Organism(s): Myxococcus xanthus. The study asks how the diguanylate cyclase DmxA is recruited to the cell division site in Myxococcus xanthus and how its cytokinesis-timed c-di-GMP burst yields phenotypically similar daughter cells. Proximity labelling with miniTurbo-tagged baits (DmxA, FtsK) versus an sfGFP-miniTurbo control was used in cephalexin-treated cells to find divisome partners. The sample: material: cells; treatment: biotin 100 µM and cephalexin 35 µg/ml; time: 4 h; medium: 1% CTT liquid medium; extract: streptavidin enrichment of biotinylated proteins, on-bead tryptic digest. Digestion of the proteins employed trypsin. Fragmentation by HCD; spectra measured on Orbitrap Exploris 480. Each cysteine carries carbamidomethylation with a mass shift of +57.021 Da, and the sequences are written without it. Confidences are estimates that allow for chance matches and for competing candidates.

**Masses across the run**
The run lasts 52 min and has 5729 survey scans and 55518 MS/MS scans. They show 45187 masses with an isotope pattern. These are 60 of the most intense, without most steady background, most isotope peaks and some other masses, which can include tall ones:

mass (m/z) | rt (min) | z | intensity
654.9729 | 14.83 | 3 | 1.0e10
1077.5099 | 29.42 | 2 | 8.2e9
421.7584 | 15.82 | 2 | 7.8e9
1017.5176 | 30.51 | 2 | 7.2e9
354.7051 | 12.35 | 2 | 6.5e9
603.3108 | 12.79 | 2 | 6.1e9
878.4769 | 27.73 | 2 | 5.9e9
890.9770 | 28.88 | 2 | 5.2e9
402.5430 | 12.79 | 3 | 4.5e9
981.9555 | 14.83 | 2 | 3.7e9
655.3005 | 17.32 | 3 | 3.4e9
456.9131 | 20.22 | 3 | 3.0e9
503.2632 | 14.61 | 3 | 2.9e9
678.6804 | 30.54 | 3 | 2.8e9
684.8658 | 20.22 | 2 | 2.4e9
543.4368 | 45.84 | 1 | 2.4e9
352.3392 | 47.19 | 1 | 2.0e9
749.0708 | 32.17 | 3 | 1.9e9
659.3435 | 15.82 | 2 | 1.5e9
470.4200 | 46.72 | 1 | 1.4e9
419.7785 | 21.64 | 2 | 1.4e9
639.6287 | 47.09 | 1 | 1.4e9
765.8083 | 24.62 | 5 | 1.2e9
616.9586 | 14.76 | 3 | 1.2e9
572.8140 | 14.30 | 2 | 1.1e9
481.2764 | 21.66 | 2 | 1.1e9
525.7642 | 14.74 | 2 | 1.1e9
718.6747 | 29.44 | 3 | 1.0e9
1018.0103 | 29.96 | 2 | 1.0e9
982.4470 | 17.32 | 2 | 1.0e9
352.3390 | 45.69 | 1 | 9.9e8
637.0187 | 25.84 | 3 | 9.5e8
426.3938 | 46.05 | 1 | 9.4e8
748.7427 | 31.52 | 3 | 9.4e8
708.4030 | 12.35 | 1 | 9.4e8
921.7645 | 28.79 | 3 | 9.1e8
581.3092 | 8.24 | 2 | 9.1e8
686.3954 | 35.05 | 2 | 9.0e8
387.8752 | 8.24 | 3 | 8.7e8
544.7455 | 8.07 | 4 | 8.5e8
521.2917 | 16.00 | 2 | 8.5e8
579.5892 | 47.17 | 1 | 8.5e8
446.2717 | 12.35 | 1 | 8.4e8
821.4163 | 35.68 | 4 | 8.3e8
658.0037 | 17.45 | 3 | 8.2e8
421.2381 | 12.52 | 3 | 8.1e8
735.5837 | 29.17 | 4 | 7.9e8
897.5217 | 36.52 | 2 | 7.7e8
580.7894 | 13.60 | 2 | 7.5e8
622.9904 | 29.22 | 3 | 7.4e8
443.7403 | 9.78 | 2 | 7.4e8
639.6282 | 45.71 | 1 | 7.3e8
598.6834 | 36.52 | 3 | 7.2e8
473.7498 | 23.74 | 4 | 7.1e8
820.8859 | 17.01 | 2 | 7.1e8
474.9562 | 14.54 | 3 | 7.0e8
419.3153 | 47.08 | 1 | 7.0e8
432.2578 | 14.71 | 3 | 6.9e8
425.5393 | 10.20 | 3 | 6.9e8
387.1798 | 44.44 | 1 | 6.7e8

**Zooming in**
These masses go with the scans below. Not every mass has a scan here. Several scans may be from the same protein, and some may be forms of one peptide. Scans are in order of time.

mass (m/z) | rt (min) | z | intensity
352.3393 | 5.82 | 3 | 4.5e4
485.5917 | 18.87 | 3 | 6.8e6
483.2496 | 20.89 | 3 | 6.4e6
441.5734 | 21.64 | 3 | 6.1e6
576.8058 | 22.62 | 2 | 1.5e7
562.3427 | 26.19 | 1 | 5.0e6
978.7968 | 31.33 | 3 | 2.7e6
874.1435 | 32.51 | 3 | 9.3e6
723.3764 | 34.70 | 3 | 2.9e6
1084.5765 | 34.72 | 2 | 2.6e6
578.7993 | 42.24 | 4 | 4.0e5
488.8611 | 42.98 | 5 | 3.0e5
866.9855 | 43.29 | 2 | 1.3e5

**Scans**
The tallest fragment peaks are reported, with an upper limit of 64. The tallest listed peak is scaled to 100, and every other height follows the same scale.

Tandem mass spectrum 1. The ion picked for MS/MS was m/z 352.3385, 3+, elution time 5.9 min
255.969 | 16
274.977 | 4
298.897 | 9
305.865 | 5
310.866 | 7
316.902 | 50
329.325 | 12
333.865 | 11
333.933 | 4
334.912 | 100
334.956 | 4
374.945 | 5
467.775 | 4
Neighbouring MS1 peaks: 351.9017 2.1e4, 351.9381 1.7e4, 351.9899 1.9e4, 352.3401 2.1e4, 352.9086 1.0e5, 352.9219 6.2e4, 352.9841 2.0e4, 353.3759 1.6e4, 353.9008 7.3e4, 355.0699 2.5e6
Putative peptide: no confident match

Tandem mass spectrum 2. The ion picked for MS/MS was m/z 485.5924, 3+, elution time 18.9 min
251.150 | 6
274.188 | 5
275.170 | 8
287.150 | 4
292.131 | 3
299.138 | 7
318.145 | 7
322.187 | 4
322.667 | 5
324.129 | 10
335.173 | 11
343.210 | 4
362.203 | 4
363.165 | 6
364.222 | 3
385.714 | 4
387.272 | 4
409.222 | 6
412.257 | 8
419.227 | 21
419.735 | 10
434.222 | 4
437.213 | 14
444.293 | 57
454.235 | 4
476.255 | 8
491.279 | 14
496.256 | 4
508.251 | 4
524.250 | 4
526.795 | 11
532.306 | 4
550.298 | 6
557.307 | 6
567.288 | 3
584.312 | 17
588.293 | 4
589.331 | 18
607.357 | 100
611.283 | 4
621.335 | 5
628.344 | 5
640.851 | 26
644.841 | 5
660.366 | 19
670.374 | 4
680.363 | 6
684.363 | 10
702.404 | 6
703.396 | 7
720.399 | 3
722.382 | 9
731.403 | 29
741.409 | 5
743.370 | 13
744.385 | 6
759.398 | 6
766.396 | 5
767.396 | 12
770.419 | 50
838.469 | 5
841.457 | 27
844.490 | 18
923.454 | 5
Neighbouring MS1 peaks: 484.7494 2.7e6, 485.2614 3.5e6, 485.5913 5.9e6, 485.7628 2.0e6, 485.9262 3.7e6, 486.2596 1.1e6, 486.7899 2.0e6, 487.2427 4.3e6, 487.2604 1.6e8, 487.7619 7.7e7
Putative peptide: SSLDAHLAAGLGSAGK
Chance of being right: 0.99
Explained peaks: y3 at 275.170, int(AHL) at 322.187, int(DAH) at 324.129, y4 at 362.203, y5 at 419.227, int(LDAH) at 437.213, y11 2+ at 491.279, y12 2+ at 526.795, y6 at 532.306, y13 2+ at 584.312, y7 at 589.331, b6 at 611.283, y14 2+ at 640.851, y8 at 660.366, y15 2+ at 684.363, y9 at 731.403, y10 at 844.490, b10 at 923.454
Apparently also in the isolation window: GAAYYGLVR (2+, m/z 485.26): y2 at 274.188, b4 at 363.165, y3 at 387.272, y4 at 444.293, y5 at 607.357, y6 at 770.419, y7 at 841.457

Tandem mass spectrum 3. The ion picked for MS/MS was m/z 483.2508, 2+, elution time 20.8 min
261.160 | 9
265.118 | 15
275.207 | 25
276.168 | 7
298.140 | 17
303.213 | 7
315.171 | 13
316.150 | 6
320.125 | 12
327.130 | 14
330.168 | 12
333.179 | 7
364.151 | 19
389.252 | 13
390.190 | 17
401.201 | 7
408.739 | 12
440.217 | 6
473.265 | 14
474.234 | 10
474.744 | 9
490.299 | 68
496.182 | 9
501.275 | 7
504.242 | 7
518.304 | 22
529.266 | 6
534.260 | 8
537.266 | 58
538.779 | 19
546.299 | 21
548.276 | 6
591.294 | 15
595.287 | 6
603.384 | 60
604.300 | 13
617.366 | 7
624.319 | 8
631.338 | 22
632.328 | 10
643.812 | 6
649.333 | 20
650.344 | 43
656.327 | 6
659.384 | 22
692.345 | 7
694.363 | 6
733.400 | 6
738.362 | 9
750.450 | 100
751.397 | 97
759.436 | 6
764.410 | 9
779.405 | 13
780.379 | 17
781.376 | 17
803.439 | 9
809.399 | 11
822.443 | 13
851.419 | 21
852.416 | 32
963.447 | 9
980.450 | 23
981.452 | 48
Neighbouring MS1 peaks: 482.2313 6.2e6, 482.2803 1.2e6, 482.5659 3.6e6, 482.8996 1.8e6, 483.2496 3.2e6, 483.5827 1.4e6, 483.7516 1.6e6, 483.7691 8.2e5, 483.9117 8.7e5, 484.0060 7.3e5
Putative peptide: DVTLFGDAK
Chance of being right: 0.95
Explained peaks: b3-H2O at 298.140, b3 at 316.150, int(FGD) at 320.125, y3 at 333.179, y5 at 537.266, y6 at 650.344, y7 at 751.397
Apparently also in the isolation window: SEFLTITR (2+, m/z 483.77): y2 at 276.168, b3 at 364.151, y3 at 389.252, y4 at 490.299, y5 at 603.384, y6 at 750.450

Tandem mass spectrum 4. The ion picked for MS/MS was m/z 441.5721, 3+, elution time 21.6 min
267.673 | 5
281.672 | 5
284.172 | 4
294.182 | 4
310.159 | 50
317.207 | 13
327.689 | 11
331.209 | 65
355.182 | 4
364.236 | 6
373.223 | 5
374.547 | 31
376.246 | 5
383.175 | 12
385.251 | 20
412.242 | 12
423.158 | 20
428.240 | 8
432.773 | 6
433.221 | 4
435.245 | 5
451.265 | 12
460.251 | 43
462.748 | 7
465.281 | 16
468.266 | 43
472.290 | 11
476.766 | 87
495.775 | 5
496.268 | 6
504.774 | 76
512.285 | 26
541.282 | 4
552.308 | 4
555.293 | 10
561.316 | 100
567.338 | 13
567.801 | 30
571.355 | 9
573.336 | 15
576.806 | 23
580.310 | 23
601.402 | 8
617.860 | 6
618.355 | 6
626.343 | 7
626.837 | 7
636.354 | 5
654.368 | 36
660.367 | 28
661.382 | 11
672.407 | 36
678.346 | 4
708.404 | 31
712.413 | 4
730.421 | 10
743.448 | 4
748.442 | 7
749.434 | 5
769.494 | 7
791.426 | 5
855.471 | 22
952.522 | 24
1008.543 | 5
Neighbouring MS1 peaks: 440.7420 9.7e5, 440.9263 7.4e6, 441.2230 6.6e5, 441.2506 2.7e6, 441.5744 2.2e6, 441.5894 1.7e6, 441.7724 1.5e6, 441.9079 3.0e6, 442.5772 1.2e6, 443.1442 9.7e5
Putative peptide: AVEAPFKEYIR
Chance of being right: 0.90
Explained peaks: int(PFK) at 373.223, y6 2+ at 428.240, y3 at 451.265, y7 2+ at 476.766, y8 2+ at 512.285, y9-H2O 2+ at 567.801, y9 2+ at 576.806, y4 at 580.310, y10 2+ at 626.343, y5 at 708.404, y6 at 855.471, y7 at 952.522
Apparently also in the isolation window: LIHTPVSLEVGR (3+, m/z 440.93): y3 at 331.209, b3 at 364.236, y4 at 460.251, b4 at 465.281, y5 at 573.336, y6 at 660.367

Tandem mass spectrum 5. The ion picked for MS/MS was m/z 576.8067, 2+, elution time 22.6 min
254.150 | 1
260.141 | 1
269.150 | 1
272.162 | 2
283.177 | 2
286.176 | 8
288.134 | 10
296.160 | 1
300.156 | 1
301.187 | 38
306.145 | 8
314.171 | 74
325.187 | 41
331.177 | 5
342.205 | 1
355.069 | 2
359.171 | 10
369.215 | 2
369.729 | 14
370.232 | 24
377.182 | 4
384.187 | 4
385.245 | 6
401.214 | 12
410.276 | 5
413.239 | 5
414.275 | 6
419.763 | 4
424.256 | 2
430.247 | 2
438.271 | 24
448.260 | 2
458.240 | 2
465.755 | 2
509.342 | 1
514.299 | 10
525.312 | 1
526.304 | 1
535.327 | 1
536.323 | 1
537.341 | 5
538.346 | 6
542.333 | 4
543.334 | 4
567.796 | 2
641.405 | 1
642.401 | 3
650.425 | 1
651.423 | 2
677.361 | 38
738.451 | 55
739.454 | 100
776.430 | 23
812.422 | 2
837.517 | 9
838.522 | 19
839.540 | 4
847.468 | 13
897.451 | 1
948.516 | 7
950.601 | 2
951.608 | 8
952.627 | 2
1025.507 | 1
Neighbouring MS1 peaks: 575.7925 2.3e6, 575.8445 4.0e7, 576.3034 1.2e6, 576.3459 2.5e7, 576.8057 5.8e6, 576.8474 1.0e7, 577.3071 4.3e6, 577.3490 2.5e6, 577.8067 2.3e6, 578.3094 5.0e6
Putative peptide: GFTAVYIPER
Chance of being right: 0.99
Explained peaks: int(TAV-H2O) at 254.150, int(TAV) at 272.162, b3-H2O at 288.134, b3 at 306.145, b4-H2O at 359.171, b4 at 377.182, y3-NH3 at 384.187, y3 at 401.214, b5-H2O at 458.240, y8-H2O 2+ at 465.755, y4 at 514.299, parent-H2O 2+ at 567.796, y5 at 677.361, y6 at 776.430, y7 at 847.468, y8 at 948.516
Apparently also in the isolation window: AEIVPVQIPGK (2+, m/z 575.84): y3 at 301.187, b3 at 314.171, b4 at 413.239, y5 at 542.333, y7 at 738.451, y8 at 837.517, y9 at 950.601

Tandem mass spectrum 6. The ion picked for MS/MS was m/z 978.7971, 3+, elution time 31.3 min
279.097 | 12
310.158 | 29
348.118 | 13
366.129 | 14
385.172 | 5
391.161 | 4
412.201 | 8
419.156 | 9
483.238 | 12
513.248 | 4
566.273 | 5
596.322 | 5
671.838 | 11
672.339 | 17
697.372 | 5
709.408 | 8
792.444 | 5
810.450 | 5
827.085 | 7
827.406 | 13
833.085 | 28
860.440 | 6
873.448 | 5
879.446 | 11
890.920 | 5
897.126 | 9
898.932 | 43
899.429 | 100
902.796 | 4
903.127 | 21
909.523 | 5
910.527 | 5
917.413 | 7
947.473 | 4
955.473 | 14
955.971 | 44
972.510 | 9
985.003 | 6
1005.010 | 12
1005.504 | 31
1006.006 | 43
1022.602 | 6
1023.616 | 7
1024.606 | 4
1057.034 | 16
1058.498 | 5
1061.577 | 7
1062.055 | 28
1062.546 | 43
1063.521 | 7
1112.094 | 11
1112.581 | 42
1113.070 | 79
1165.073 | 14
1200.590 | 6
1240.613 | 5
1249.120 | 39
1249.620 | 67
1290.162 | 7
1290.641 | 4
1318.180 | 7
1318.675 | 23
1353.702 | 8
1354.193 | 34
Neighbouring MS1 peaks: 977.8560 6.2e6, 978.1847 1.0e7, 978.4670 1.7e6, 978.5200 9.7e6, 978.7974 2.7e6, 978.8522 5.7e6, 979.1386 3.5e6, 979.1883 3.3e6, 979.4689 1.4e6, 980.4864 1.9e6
Putative peptide: unassigned

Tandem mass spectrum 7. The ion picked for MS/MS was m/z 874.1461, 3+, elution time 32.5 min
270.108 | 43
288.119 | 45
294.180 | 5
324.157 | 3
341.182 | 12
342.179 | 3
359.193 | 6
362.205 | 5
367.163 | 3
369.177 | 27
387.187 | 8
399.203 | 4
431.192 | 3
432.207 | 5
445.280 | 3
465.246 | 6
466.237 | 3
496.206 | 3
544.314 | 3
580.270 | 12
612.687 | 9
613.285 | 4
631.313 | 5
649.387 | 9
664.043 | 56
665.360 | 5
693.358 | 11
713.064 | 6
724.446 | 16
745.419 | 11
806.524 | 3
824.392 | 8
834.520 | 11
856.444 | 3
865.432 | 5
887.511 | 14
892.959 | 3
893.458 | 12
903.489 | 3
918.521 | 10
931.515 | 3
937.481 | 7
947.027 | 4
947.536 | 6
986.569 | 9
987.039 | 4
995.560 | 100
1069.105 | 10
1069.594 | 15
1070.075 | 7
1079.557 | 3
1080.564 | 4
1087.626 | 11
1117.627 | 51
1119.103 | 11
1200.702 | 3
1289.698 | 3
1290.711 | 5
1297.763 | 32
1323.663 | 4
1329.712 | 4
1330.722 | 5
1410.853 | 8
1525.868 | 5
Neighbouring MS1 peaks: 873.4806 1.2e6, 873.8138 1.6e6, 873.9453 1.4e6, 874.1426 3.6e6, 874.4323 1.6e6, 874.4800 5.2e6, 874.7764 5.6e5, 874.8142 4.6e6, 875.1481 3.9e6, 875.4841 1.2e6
Putative peptide: GETVPFPGPGGVDIPITVYPRPVQK
Chance of being right: 0.99
Explained peaks: b3-H2O at 270.108, b3 at 288.119, int(PFP) at 342.179, a4 at 359.193, b4-H2O at 369.177, b4 at 387.187, int(PFPG) at 399.203, int(PGPGGV) at 465.246, b5-H2O at 466.237, y9 2+ at 544.314, b6 at 631.313, y11 2+ at 649.387, y6 at 724.446, y7 at 887.511, y17 2+ at 918.521, y18 2+ at 947.027, y18 2+ isotope at 947.536, y8 at 986.569, y19-NH3 2+ at 987.039, y19 2+ at 995.560, y20 2+ at 1069.105, y9 at 1087.626, y21 2+ at 1117.627, y10 at 1200.702, y11 at 1297.763, b14 at 1323.663, y12 at 1410.853, y13 at 1525.868

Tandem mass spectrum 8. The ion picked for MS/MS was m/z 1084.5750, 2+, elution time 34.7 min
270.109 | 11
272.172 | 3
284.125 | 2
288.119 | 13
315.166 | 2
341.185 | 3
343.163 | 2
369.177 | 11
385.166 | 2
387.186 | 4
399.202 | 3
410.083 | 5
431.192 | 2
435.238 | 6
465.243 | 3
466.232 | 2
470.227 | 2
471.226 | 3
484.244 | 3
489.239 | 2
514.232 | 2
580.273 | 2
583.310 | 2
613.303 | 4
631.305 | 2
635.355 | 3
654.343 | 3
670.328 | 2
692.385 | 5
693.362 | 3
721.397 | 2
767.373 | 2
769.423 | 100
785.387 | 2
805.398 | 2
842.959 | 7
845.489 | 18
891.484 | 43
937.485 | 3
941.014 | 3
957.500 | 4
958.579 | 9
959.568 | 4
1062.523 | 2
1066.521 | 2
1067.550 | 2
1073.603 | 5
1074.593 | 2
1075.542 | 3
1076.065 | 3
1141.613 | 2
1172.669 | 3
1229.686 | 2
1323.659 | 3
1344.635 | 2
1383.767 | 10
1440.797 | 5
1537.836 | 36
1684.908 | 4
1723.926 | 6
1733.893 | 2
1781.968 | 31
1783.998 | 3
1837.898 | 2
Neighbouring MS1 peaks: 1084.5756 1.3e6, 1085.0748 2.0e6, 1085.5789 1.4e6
Compared with scan 7, the neutral mass is about 452.28 Da lighter. The peaks in common include scan 7's b3, b4, b6 and b14. Shifted by that mass: scan 7's y6 to 272.172 (y2 here), y7 to 435.238 (y3 here), y9 to 635.355 (y5 here), y11 to 845.489 (y7 here), y12 to 958.579 (y8 here).
Putative peptide: GETVPFPGPGGVDIPITVYPR
Chance of being right: 0.99
Explained peaks: b3-H2O at 270.109, y2 at 272.172, b3 at 288.119, b4-H2O at 369.177, b4 at 387.186, int(PFPG) at 399.202, y3 at 435.238, int(PGPGGV) at 465.243, b5-H2O at 466.232, b5 at 484.244, b6-H2O at 613.303, b6 at 631.305, y5 at 635.355, y13 2+ at 692.385, b8-H2O at 767.373, y15 2+ at 769.423, b8 at 785.387, y16 2+ at 842.959, y7 at 845.489, y17 2+ at 891.484, y18 2+ at 941.014, y8 at 958.579, y9 at 1073.603, parent-NH3 2+ at 1076.065, y10 at 1172.669, y11 at 1229.686, b14 at 1323.659, y13 at 1383.767, y14 at 1440.797, y15 at 1537.836, y16 at 1684.908, b18 at 1733.893, y17 at 1781.968

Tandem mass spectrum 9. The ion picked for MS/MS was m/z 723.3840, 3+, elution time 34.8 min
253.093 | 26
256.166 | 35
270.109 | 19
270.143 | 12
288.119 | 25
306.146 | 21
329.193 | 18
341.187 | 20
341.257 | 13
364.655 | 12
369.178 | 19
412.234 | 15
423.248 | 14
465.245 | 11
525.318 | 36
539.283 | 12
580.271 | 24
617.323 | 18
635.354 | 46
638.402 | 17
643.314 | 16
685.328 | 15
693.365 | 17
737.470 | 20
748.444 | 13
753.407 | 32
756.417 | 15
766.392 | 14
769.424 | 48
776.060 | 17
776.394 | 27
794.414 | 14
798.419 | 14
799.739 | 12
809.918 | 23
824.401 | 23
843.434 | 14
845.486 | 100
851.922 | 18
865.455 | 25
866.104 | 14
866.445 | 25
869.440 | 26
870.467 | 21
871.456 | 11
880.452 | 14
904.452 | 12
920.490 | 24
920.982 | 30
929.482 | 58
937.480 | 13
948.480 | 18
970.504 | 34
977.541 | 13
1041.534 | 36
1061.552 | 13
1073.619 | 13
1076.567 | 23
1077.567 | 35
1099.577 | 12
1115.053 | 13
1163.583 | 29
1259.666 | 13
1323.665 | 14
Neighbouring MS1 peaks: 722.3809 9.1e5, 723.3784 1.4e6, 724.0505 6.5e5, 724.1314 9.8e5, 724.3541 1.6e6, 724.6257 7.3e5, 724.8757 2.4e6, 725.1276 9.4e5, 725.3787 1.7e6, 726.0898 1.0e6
Same neutral mass as scan 8, in a different charge state and at about the same time. The peaks in common include scan 8's b3, b14, y5, y7, y9 and y15 2+.
Putative peptide: GETVPFPGPGGVDIPITVYPR
Chance of being right: 0.90
Explained peaks: b3-H2O at 270.109, b3 at 288.119, b4-H2O at 369.178, y7 2+ at 423.248, int(PGPGGV) at 465.245, int(PGGVDI) at 539.283, y5 at 635.354, y6 at 748.444, y15 2+ at 769.424, y7 at 845.486, y9 at 1073.619, b14 at 1323.665

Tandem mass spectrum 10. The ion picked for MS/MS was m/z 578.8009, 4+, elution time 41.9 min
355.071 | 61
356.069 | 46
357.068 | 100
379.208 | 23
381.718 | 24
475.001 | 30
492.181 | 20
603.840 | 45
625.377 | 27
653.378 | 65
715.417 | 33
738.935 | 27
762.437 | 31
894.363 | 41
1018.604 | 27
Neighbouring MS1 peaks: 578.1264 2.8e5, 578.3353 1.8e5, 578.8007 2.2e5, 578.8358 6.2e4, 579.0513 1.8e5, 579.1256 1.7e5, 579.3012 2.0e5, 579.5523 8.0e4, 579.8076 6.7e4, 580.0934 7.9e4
Putative peptide: EAGHDPETGIVSLMLHTLVHR
Chance of being right: 0.90
Explained peaks: y6 2+ at 381.718, b5-H2O at 492.181, y10 2+ at 603.840, y5 at 625.377, y11 2+ at 653.378, y6 at 762.437, b9 at 894.363

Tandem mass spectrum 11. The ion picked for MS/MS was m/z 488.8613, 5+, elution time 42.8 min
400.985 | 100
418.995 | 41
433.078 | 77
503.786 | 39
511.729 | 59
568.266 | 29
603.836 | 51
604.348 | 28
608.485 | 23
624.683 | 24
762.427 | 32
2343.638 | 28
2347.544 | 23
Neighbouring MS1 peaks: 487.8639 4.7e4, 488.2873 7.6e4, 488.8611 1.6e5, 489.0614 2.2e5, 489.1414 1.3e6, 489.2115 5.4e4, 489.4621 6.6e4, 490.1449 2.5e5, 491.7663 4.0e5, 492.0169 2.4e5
Putative peptide: KEAGHDPETGIVSLMLHTLVHR
Chance of being right: 0.60
Explained peaks: y8 2+ at 503.786, b10 2+ at 511.729, b11 2+ at 568.266, y10 2+ at 603.836, y6 at 762.427

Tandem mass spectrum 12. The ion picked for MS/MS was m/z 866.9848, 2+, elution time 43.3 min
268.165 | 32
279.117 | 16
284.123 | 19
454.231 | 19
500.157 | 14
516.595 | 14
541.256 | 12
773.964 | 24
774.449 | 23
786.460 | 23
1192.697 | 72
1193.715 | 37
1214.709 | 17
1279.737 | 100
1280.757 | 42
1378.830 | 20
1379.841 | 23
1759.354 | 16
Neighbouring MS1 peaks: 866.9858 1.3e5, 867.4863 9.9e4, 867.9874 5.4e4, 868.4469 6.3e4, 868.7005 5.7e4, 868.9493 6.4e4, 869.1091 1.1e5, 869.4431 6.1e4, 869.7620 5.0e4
Putative peptide: GEPAVSPFLLGYLLTR
Chance of being right: 0.90
Explained peaks: int(PAV) at 268.165, b3 at 284.123, b5 at 454.231, b6 at 541.256, y14 2+ at 773.964, y10 at 1192.697, y11 at 1279.737, y12 at 1378.830, y12 isotope at 1379.841

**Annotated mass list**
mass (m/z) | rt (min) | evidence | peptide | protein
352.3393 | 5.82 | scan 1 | unknown | -
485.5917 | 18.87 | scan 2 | SSLDAHLAAGLGSAGK | Luciferase-like monooxygenase family protein (Q1D5F6)
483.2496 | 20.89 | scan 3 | DVTLFGDAK | Luciferase-like monooxygenase family protein (Q1D5F6)
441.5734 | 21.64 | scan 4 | AVEAPFKEYIR | Luciferase-like monooxygenase family protein (Q1D5F6)
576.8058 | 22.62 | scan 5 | GFTAVYIPER | Luciferase-like monooxygenase family protein (Q1D5F6)
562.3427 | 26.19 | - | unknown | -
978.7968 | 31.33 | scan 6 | unknown | -
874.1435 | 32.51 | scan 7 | GETVPFPGPGGVDIPITVYPRPVQK | Luciferase-like monooxygenase family protein (Q1D5F6)
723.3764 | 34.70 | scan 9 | GETVPFPGPGGVDIPITVYPR | Luciferase-like monooxygenase family protein (Q1D5F6)
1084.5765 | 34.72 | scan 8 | GETVPFPGPGGVDIPITVYPR | Luciferase-like monooxygenase family protein (Q1D5F6)
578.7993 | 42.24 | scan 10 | EAGHDPETGIVSLMLHTLVHR | Luciferase-like monooxygenase family protein (Q1D5F6)
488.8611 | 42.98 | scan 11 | KEAGHDPETGIVSLMLHTLVHR (uncertain) | Luciferase-like monooxygenase family protein (Q1D5F6), if the peptide is right
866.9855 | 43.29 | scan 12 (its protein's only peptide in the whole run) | GEPAVSPFLLGYLLTR | Uncharacterized protein (Q1D1Z5) (rests on one peptide)

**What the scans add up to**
- Scans 2, 3, 4, 5, 7, 8, 9 and 10: 7 peptides of Luciferase-like monooxygenase family protein (MXAN_3937, Q1D5F6). These scans cover residues 44-62, 160-184, 234-254 and 262-288 of its 366 residues. Scan 11 may belong here too.